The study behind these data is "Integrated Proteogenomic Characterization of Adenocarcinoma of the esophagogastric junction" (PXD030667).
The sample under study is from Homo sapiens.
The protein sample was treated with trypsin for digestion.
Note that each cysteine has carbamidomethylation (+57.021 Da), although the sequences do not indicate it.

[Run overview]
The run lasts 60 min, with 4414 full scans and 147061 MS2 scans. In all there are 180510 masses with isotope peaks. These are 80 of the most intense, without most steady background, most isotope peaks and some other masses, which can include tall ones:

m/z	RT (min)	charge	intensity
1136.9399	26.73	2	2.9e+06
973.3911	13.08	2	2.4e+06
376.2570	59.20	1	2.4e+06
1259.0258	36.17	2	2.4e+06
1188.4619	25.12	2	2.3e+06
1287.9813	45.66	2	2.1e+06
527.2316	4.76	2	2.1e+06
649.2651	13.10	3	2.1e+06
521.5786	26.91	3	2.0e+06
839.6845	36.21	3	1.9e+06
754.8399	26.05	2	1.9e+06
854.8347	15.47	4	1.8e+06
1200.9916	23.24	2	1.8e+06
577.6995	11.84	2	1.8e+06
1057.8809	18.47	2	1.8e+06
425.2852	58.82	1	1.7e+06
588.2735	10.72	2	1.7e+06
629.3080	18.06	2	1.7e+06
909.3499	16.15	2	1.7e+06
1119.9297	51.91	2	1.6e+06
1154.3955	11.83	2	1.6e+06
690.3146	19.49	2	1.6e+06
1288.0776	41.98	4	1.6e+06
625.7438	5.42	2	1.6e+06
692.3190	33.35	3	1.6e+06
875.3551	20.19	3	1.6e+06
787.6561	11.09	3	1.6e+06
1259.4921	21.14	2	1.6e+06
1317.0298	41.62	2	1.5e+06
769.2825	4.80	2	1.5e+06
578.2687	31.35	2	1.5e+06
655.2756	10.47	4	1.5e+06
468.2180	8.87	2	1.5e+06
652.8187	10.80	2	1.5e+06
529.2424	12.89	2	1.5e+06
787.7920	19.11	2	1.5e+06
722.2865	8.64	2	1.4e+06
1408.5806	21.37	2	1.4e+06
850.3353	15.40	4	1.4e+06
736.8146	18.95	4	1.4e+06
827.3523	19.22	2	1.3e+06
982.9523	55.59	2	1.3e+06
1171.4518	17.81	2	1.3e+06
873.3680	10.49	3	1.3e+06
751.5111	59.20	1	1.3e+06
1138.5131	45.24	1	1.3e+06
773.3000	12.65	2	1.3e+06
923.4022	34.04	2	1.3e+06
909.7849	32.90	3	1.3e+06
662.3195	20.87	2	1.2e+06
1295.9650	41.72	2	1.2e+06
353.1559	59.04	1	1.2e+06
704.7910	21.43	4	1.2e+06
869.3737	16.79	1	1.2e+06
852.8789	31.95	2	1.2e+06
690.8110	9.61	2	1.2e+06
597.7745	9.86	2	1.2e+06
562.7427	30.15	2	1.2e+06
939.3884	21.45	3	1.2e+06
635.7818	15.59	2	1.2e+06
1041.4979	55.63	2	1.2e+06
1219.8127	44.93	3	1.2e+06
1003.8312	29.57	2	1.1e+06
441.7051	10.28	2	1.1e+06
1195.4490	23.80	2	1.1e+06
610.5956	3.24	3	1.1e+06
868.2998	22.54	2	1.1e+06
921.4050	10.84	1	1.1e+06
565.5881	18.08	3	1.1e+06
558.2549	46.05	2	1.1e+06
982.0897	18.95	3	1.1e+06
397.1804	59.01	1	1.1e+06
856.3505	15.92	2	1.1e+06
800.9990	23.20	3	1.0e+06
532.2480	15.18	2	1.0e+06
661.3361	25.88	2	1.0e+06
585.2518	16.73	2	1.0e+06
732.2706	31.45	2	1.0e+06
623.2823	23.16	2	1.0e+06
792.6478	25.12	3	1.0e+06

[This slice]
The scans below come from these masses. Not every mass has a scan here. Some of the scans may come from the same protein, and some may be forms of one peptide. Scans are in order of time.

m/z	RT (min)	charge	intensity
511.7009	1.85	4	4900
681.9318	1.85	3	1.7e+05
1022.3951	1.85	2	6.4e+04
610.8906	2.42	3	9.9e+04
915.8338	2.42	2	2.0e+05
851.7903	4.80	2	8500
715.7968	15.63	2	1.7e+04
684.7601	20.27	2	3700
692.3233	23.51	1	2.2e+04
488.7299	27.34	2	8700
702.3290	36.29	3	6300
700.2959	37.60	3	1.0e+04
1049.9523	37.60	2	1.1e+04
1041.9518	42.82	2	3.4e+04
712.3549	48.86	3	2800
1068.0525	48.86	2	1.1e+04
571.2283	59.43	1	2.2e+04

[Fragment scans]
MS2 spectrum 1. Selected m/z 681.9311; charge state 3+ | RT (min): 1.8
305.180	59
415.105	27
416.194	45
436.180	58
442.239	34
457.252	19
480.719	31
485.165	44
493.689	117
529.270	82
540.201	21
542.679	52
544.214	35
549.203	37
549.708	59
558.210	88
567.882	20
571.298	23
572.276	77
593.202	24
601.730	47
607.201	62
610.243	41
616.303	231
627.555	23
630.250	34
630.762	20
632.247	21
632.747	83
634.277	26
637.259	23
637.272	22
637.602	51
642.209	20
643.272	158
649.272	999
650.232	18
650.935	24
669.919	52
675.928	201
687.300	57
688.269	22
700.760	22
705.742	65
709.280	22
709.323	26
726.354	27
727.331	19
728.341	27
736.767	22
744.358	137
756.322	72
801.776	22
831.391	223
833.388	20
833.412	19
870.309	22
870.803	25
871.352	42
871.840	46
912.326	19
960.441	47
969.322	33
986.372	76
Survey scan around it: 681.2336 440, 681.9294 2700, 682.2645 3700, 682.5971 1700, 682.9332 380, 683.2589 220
Fragment matches: {"parent-H3PO4+++": 649.272, "y6": 616.303, "y8": 831.391, "parent-H2O+++": 675.928, "y7": 744.358, "b9-H3PO4++": 493.689, "b10-H3PO4++": 558.210, "y5": 529.270, "b5": 572.276, "b9-H3PO4": 986.372, "b7-H3PO4": 756.322, "b12-H2O++": 705.742, "b10++": 607.201, "y3": 305.180, "b8-H3PO4++": 436.180, "b6": 687.300, "b9++": 542.679, "y9": 960.441, "b11-H3PO4++": 601.730, "b16-H3PO4++": 871.840, "y8++": 416.194, "b8++": 485.165, "b8-H3PO4": 871.352, "y4": 442.239, "y12-H3PO4++": 630.250, "b8": 969.322, "y9++": 480.719, "y7-H2O": 726.354, "b15++ isotope": 870.803, "b13-H3PO4++": 709.280, "b14++": 801.776, "y13++": 736.767, "b15++": 870.309, "b11-NH3++": 642.209, "b16-NH3++": 912.326, "b4": 457.252, "y7-NH3": 727.331}
ID: GRKDDDS(+79.97)DDESQSSHTGK (99%)

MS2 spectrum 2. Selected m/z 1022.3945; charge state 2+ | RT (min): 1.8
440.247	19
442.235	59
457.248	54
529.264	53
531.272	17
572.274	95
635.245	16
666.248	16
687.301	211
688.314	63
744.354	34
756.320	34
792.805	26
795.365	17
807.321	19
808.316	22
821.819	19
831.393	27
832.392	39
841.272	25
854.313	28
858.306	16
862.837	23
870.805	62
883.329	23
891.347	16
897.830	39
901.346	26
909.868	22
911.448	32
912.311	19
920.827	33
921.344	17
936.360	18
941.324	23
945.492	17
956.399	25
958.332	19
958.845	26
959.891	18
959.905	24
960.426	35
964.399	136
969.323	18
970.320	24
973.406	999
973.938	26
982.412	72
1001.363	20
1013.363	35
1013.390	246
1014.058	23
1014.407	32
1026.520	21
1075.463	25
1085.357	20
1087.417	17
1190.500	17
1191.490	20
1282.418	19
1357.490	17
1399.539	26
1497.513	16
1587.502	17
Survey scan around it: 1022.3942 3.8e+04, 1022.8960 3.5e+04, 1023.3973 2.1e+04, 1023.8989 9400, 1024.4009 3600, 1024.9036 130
The same neutral mass as scan 1, at another charge and at about the same time. Shared peaks include scan 1's b5, b6, b8, y4, y5, y7, y8 and y9.
Fragment matches: {"parent-H3PO4++": 973.406, "parent-H2O++": 1013.390, "b6": 687.301, "b5": 572.274, "y4": 442.235, "b4": 457.248, "y5": 529.264, "y9": 960.426, "b7-H3PO4": 756.320, "y7": 744.354, "b16++": 920.827, "b7": 854.313, "y8": 831.393, "y10": 1075.463, "a8": 941.324, "b16-NH3++": 912.311, "b11-H2O": 1282.418, "b8": 969.323, "y11": 1190.500, "y12": 1357.490, "y14": 1587.502, "b13-H2O": 1497.513}
ID: GRKDDDS(+79.97)DDESQSSHTGK (99%)

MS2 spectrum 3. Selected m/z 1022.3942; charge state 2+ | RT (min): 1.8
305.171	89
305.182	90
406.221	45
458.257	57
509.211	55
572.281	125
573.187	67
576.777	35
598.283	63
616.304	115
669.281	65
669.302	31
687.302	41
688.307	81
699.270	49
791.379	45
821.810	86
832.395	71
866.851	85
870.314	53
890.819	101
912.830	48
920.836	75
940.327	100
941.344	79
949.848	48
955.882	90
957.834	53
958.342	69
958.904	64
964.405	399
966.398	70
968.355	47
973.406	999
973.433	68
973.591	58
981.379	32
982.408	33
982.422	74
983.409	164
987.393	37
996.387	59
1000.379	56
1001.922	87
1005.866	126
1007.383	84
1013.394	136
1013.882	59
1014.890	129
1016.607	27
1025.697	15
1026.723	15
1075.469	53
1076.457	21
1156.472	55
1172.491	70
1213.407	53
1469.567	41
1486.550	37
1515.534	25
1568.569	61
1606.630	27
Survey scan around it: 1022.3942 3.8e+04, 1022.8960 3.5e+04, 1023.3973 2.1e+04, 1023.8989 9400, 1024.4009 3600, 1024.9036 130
Same precursor as scan 2 and at about the same time. Shared peaks include scan 2's b5, b6, b16++ and y10.
Fragment matches: {"parent-H3PO4++": 973.406, "parent-H2O++": 1013.394, "b5": 572.281, "y6": 616.304, "y3": 305.182, "y16-H3PO4++": 866.851, "b16++": 920.836, "y11-H2O": 1172.491, "parent-NH3++": 1013.882, "b15++": 870.314, "y10": 1075.469, "b10": 1213.407, "b6": 687.302, "b6-H2O": 669.302, "b13": 1515.534}
ID: GRKDDDS(+79.97)DDESQSSHTGK (99%)

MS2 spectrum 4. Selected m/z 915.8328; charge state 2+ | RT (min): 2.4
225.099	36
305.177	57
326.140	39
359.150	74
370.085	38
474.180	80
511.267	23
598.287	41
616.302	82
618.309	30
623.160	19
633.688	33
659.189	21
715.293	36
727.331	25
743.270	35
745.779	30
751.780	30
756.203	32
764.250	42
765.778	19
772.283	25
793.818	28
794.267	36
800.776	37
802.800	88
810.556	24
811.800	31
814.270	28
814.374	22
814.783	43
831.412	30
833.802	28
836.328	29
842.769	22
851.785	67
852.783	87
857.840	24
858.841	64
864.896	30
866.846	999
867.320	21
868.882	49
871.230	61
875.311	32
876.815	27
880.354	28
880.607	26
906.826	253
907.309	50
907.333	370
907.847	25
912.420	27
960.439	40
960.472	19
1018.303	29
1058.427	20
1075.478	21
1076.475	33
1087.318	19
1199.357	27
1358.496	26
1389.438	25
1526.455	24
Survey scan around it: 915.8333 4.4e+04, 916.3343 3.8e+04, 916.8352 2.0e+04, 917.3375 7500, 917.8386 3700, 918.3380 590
Against scan 1, the neutral mass is about 213.12 Da lighter. Shared peaks include that scan's y3, y6 and y9. Shifted by that mass: that scan's b5 to 359.150 (b3 here), b6 to 474.180 (b4 here), b8 to 756.203 (b6 here).
Fragment matches: {"parent-H3PO4++": 866.846, "parent-NH3++": 907.333, "parent-H2O++": 906.826, "y15-H3PO4++": 802.800, "y6": 616.302, "b4": 474.180, "b3": 359.150, "y15++": 851.785, "b7": 871.230, "y3": 305.177, "y6-H2O": 598.287, "y9": 960.439, "y14++": 794.267, "internal SH": 225.099, "b6": 756.203, "b14++": 814.270, "y7-NH3": 727.331, "b12": 1389.438, "b13": 1526.455, "y5-H2O": 511.267, "b15++": 842.769, "y8-NH3": 814.374, "y10": 1075.478, "y10-NH3": 1058.427, "b5-H2O": 623.160, "b9": 1087.318}
ID: KDDDS(+79.97)DDESQSSHTGK (99%)

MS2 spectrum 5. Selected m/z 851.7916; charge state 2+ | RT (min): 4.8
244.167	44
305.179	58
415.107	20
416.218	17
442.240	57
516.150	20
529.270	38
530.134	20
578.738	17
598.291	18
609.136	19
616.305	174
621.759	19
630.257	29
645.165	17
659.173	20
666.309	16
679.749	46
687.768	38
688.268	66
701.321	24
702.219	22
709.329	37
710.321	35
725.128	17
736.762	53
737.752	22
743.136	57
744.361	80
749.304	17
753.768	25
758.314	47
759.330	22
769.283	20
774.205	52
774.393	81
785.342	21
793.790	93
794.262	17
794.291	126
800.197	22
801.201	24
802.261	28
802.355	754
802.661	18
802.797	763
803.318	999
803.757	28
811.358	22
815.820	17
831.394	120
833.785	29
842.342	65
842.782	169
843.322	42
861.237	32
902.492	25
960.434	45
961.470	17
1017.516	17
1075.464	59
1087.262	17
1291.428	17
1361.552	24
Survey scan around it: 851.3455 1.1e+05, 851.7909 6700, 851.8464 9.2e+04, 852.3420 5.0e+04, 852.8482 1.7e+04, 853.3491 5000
Relative to scan 4, this peptide measures about 128.08 Da lighter. The peaks in common include that scan's y3, y6, y9, y10 and y14++. Shifted by that mass: that scan's b7 to 743.136 (b6 here).
Fragment matches: {"parent-H3PO4++": 802.797, "y6": 616.305, "parent-H2O++": 842.782, "y8": 831.394, "y7": 744.361, "y10": 1075.464, "y3": 305.179, "y4": 442.240, "b6": 743.136, "y13++": 736.762, "b7-H3PO4": 774.205, "y9": 960.434, "y13-H3PO4++": 687.768, "y5": 529.270, "b8-H3PO4": 861.237, "y12-H3PO4++": 630.257, "b4-H3PO4": 415.107, "b5-H3PO4": 530.134, "y6-H2O": 598.291, "b6-H3PO4": 645.165, "b9": 1087.262, "y14++": 794.262, "b6-H2O": 725.128}
ID: DDDS(+79.97)DDESQSSHTGK (99%)

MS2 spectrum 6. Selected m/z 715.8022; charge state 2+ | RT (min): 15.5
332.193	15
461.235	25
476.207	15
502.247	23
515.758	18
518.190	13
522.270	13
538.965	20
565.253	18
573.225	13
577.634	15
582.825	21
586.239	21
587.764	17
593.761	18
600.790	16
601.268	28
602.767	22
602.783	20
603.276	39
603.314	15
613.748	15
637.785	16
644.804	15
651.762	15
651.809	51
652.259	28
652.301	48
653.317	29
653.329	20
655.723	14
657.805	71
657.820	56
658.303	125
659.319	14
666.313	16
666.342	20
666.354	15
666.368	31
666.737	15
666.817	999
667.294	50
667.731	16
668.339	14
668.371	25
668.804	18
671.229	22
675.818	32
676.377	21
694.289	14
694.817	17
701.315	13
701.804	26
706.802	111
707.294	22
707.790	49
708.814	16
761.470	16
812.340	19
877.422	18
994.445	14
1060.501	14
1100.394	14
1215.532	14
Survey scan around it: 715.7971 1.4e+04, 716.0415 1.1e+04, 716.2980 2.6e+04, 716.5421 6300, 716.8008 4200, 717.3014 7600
Fragment matches: none made
ID: unidentified

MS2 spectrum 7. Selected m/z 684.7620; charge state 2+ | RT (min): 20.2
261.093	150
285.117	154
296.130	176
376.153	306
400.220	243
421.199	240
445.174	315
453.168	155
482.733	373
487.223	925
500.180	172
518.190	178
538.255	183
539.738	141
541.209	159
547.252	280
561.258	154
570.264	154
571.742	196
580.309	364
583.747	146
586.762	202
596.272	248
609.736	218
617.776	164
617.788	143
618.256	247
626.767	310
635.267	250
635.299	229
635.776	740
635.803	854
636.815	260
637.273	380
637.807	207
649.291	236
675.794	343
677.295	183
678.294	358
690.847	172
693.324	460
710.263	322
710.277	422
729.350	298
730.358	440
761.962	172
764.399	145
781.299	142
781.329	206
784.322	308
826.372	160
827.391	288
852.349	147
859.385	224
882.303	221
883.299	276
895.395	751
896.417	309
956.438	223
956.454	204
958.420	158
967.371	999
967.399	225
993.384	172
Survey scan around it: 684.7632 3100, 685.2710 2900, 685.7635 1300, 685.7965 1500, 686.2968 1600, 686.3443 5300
Fragment matches: {"b4": 487.223, "b9-H3PO4": 895.395, "parent-H3PO4++": 635.776, "y4-H3PO4": 445.174, "y8-H3PO4": 784.322, "y3": 376.153, "y11-H2O++": 618.256, "y8": 882.303, "b9": 993.384, "b8": 826.372, "b11-H3PO4++": 561.258, "y2-H2O": 261.093}
ID: DNTRPGANS(+79.97)PEM (60%) / something else (40%)

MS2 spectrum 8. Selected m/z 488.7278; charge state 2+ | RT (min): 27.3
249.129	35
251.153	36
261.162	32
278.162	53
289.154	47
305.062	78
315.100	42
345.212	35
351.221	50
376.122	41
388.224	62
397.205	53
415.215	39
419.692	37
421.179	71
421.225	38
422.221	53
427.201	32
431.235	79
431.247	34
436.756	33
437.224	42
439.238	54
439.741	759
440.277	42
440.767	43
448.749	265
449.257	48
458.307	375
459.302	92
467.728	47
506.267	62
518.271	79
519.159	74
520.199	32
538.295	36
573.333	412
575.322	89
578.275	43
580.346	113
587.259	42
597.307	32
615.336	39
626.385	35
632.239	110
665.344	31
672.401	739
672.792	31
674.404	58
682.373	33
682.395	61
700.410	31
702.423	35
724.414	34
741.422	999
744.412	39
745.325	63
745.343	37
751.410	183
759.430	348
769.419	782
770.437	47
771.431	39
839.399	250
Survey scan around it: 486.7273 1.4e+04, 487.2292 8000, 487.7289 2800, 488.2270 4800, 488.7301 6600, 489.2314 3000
Fragment matches: {"y5": 573.333, "y4": 458.307, "b5": 632.239, "b4": 519.159, "b6": 745.325, "y5-H2O++": 278.162, "a3": 376.122}
ID: QCDDLIGR (90%)

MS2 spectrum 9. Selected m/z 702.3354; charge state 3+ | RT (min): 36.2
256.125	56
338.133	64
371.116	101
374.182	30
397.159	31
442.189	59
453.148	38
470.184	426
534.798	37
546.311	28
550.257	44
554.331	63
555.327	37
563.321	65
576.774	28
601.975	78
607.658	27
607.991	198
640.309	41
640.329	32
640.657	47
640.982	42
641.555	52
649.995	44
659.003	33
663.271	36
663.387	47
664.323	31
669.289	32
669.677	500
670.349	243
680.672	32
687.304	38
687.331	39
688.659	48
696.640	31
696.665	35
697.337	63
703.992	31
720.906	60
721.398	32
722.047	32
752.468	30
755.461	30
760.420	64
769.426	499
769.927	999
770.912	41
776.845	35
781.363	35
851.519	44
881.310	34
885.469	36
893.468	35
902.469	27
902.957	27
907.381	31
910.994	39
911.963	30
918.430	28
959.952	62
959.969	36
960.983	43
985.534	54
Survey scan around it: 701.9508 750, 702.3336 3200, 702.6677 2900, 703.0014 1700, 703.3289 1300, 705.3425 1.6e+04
Fragment matches: {"parent-H3PO4+++": 669.677, "y14++": 769.426, "b5-H3PO4": 470.184, "b4-H3PO4": 371.116, "y16+++": 601.975, "y10++": 563.321, "y14-H2O++": 760.420, "y5": 554.331, "y13++": 720.906, "y12++": 663.387, "y8": 851.519, "y17-H3PO4++": 910.994, "y17++": 959.969, "parent-NH3+++": 696.665, "y16-H2O++": 893.468, "b8": 881.310, "y7": 752.468, "y16++": 902.469}
ID: GEDS(+79.97)VPDTVHHVVVPVNPK (99%)

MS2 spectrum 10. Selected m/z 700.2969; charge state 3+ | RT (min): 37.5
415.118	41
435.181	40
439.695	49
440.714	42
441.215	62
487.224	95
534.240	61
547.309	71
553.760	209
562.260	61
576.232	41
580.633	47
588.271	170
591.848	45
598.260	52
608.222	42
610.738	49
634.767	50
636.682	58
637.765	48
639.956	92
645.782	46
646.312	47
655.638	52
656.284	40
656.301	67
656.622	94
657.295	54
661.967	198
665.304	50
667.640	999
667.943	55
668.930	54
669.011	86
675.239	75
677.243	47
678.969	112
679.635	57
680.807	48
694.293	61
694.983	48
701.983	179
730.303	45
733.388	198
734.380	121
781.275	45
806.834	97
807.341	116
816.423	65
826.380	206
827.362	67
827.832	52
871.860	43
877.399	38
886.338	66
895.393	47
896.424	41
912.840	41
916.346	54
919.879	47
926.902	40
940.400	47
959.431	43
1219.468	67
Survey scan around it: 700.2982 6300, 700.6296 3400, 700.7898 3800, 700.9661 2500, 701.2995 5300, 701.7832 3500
Fragment matches: {"parent-H3PO4+++": 667.640, "y9++": 553.760, "b8": 826.380, "y6": 733.388, "y10-H3PO4++": 588.271, "y14++ isotope": 807.341, "parent-CH4SO+++": 678.969, "y14++": 806.834, "b4": 487.224, "b12-NH3++": 675.239, "y5": 547.309, "b11": 1219.468, "y7-CH4SO": 816.423, "y11++": 694.293, "b12-H3PO4++": 634.767, "y12-H3PO4++": 680.807, "b9-H3PO4": 895.393, "y7++": 440.714, "y16-NH3++": 926.902}
ID: DNTRPGANS(+79.97)PEM(+15.99)WSEAIK (90%)

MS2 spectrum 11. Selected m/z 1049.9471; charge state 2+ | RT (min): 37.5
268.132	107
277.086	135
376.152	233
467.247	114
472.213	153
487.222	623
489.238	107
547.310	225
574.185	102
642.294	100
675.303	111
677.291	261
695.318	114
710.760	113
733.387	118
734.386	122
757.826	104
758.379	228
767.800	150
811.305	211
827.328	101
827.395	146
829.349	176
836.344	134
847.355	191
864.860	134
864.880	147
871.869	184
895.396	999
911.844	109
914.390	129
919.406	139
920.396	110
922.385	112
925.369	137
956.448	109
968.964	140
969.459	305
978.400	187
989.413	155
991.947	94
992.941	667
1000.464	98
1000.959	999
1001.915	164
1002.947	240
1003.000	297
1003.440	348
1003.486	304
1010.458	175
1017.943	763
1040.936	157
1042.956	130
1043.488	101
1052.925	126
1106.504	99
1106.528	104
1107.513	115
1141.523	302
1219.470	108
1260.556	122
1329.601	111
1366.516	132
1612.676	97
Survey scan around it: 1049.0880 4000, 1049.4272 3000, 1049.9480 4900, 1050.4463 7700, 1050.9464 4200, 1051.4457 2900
Same neutral mass as scan 10, at another charge and at about the same time. Shared peaks include that scan's b4, b11, y5 and y6.
Fragment matches: {"b9-H3PO4": 895.396, "parent-H3PO4++": 1000.959, "b4": 487.222, "y5": 547.310, "b14-H2O++": 811.305, "parent-H2O++": 1040.936, "b13-H2O++": 767.800, "b12": 1366.516, "y6": 733.387, "b7-NH3": 695.318, "b16-NH3++": 911.844, "b11": 1219.470, "y9": 1106.528, "y14": 1612.676}
ID: DNTRPGANS(+79.97)PEM(+15.99)WSEAIK (90%)

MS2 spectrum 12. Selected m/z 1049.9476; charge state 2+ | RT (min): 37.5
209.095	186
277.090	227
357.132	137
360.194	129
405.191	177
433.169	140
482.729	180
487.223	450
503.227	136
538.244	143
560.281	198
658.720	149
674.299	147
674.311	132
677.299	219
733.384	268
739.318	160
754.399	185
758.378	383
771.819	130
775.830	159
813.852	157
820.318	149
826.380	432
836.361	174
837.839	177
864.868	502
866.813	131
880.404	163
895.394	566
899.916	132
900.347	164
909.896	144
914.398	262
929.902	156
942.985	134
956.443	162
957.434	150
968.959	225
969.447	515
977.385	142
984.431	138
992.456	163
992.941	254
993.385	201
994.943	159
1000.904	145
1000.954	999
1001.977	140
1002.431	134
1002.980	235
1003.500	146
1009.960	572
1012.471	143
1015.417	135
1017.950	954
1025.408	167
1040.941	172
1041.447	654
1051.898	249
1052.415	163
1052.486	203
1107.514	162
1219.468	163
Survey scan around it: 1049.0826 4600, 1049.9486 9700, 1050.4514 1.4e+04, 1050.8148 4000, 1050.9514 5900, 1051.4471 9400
The same precursor as scan 11 and at about the same time. Shared peaks include that scan's b4, b11 and y6.
Fragment matches: {"parent-H3PO4++": 1000.954, "parent-CH4SO++": 1017.950, "parent-NH3++": 1041.447, "b9-H3PO4": 895.394, "b4": 487.223, "b8": 826.380, "y6": 733.384, "b9": 993.385, "parent-H2O++": 1040.941, "b10-H3PO4": 992.456, "b11": 1219.468, "b14++": 820.318}
ID: DNTRPGANS(+79.97)PEM(+15.99)WSEAIK (90%)

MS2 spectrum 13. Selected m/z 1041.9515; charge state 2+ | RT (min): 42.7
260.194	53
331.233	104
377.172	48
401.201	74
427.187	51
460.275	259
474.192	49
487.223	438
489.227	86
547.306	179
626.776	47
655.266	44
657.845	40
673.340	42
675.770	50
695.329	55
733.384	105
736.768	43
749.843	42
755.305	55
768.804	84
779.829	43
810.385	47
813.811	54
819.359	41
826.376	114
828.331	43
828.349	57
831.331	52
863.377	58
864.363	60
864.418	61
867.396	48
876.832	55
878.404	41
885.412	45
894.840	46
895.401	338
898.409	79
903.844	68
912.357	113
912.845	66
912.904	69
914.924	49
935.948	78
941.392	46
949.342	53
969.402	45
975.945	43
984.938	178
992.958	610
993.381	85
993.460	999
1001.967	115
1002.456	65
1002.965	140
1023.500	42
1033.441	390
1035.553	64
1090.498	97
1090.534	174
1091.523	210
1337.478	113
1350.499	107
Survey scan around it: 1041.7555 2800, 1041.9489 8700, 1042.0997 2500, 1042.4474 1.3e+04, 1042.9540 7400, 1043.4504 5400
Relative to scan 10, this peptide measures about 15.98 Da lighter. Shared peaks include that scan's b4, b8, y5 and y6.
Fragment matches: {"y8": 993.460, "parent-H3PO4++": 992.958, "b4": 487.223, "parent-NH3++": 1033.441, "b9-H3PO4": 895.401, "y4": 460.275, "y5": 547.306, "y9": 1090.534, "b8": 826.376, "b16++": 912.357, "b12": 1350.499, "y6": 733.384, "y3": 331.233, "b9": 993.381, "b13++": 768.804, "internal SEAI": 401.201, "b16-NH3++": 903.844, "y7": 864.418, "b16-H3PO4++": 863.377, "b15++": 876.832, "y2": 260.194, "b12++": 675.770, "b12-H3PO4++": 626.776, "y14-H3PO4++": 749.843}
ID: DNTRPGANS(+79.97)PEMWSEAIK (99%)

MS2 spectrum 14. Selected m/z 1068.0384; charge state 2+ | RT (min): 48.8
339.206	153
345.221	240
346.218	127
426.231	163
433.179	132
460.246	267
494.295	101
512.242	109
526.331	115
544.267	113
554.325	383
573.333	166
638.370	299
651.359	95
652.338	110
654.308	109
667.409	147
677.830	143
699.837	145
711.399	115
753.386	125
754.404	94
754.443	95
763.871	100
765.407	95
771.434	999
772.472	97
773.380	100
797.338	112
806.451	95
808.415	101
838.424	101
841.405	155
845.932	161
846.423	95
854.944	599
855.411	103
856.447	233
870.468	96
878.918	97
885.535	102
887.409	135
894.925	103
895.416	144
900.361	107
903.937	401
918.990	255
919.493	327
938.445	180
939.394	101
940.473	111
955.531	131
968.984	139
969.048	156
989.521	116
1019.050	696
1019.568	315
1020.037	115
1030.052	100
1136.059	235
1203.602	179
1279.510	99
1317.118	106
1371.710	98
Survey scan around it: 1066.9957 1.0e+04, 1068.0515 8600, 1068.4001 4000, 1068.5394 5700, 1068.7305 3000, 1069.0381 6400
Fragment matches: {"y7": 771.434, "parent-H3PO4++": 1019.050, "y17-H3PO4++": 854.944, "y17++": 903.937, "b6": 554.325, "y18-H3PO4++ isotope": 919.493, "y4": 460.246, "y18-H3PO4++": 918.990, "y3": 345.221, "y5": 573.333, "internal PGALS": 426.231, "b7": 667.409, "y17-NH3++": 895.416, "b17-NH3++": 887.409, "b10": 955.531, "a6": 526.331, "y16++": 855.411, "y17-H2O++": 894.925, "b16++": 838.424, "b8": 754.443, "y7-NH3": 754.404}
ID: SLKPGALSNSES(+79.97)IPTIDGLR (85%) / SLKPGALSNS(+79.97)ESIPTIDGLR (15%)
The doubt is over which residue is modified.

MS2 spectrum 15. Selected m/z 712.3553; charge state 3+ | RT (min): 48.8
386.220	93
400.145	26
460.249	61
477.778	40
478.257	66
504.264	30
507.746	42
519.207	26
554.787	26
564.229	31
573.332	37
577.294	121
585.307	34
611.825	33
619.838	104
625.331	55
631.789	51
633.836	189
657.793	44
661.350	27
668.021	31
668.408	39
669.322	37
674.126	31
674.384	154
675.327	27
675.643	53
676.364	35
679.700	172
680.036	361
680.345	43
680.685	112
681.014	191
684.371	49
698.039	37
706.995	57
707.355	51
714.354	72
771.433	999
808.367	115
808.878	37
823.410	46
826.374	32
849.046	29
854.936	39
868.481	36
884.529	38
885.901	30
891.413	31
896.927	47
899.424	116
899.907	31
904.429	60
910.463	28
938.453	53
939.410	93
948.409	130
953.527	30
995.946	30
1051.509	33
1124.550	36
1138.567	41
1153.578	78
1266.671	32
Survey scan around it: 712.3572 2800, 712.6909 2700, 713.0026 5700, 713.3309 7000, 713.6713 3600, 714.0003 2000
The same neutral mass as scan 14, in a different charge state and at about the same time. Recurring here: that scan's y4, y5 and y7.
Fragment matches: {"y7": 771.433, "parent-H3PO4+++ isotope": 680.036, "b13-H3PO4++": 633.836, "parent-H3PO4+++": 679.700, "y6": 674.384, "b12-H3PO4++": 577.294, "y7++": 386.220, "b12-H3PO4": 1153.578, "b10++": 478.257, "y4": 460.249, "y17-H3PO4++": 854.936, "y8": 884.529, "y5": 573.332, "b9": 868.481, "y11-H3PO4++": 585.307, "y9": 1051.509, "b13-H3PO4": 1266.671, "y9-H3PO4": 953.527}
ID: SLKPGALSNSES(+79.97)IPTIDGLR (80%) / SLKPGALSNS(+79.97)ESIPTIDGLR (10%)
The doubt is over which residue is modified.

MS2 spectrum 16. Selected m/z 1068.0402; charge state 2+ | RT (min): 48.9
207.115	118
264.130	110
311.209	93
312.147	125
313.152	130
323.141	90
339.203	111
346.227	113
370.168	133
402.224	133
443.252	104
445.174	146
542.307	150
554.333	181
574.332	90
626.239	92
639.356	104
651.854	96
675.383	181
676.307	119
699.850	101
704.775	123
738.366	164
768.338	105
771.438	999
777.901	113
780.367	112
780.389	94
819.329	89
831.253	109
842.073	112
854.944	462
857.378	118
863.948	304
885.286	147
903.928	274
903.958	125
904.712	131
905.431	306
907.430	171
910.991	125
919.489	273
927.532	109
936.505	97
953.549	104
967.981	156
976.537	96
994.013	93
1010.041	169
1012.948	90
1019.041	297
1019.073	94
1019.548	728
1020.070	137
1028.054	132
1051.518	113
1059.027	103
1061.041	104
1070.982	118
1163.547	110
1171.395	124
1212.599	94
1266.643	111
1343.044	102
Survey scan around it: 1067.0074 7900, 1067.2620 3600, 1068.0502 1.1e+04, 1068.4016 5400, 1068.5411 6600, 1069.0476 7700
Same precursor as scan 14 and at about the same time. Shared peaks include scan 14's b6, y7 and y17++.
Fragment matches: {"y7": 771.438, "y17-H3PO4++": 854.944, "parent-H3PO4++": 1019.041, "y17++": 903.928, "b6": 554.333, "y18++": 967.981, "y15-H3PO4++": 777.901, "y9": 1051.518, "internal PGAL": 339.203, "y10-NH3": 1163.547, "y9-H3PO4": 953.549, "parent-H2O++": 1059.027, "b3-H2O": 311.209}
ID: SLKPGALSNSES(+79.97)IPTIDGLR (85%) / something else (15%)

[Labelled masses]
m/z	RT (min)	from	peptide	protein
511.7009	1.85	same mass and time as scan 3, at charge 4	GRKDDDS(+79.97)DDESQSSHTGK	UFL1
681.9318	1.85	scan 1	GRKDDDS(+79.97)DDESQSSHTGK	UFL1
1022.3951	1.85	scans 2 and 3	GRKDDDS(+79.97)DDESQSSHTGK	UFL1
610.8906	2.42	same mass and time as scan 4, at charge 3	KDDDS(+79.97)DDESQSSHTGK	UFL1
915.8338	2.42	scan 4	KDDDS(+79.97)DDESQSSHTGK	UFL1
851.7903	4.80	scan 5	DDDS(+79.97)DDESQSSHTGK	UFL1
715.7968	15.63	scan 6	unknown	-
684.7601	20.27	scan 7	DNTRPGANS(+79.97)PEM (uncertain)	DDX1, if the peptide is right
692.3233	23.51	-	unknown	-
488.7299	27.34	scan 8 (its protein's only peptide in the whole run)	QCDDLIGR	ADAM5 (rests on one peptide)
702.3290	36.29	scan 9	GEDS(+79.97)VPDTVHHVVVPVNPK	DDX1
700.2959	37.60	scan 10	DNTRPGANS(+79.97)PEM(+15.99)WSEAIK	DDX1
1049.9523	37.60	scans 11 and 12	DNTRPGANS(+79.97)PEM(+15.99)WSEAIK	DDX1
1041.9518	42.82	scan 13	DNTRPGANS(+79.97)PEMWSEAIK	DDX1
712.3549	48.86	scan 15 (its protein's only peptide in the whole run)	SLKPGALSNSES(+79.97)IPTIDGLR (site uncertain)	STAMBP (rests on one peptide)
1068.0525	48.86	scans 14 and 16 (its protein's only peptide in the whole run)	SLKPGALSNSES(+79.97)IPTIDGLR	STAMBP (rests on one peptide)
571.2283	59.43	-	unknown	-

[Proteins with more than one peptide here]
- Scans 1, 2, 3, 4 and 5: 3 peptides of E3 UFM1-protein ligase 1 (UFL1, O94874). These scans cover residues 452-469 of its 794 residues.
- Scans 9, 10, 11, 12 and 13: 2 peptides of ATP-dependent RNA helicase DDX1 (DDX1, Q92499). These scans cover residues 433-451 and 473-490 of its 740 residues. Scan 7 may belong here too.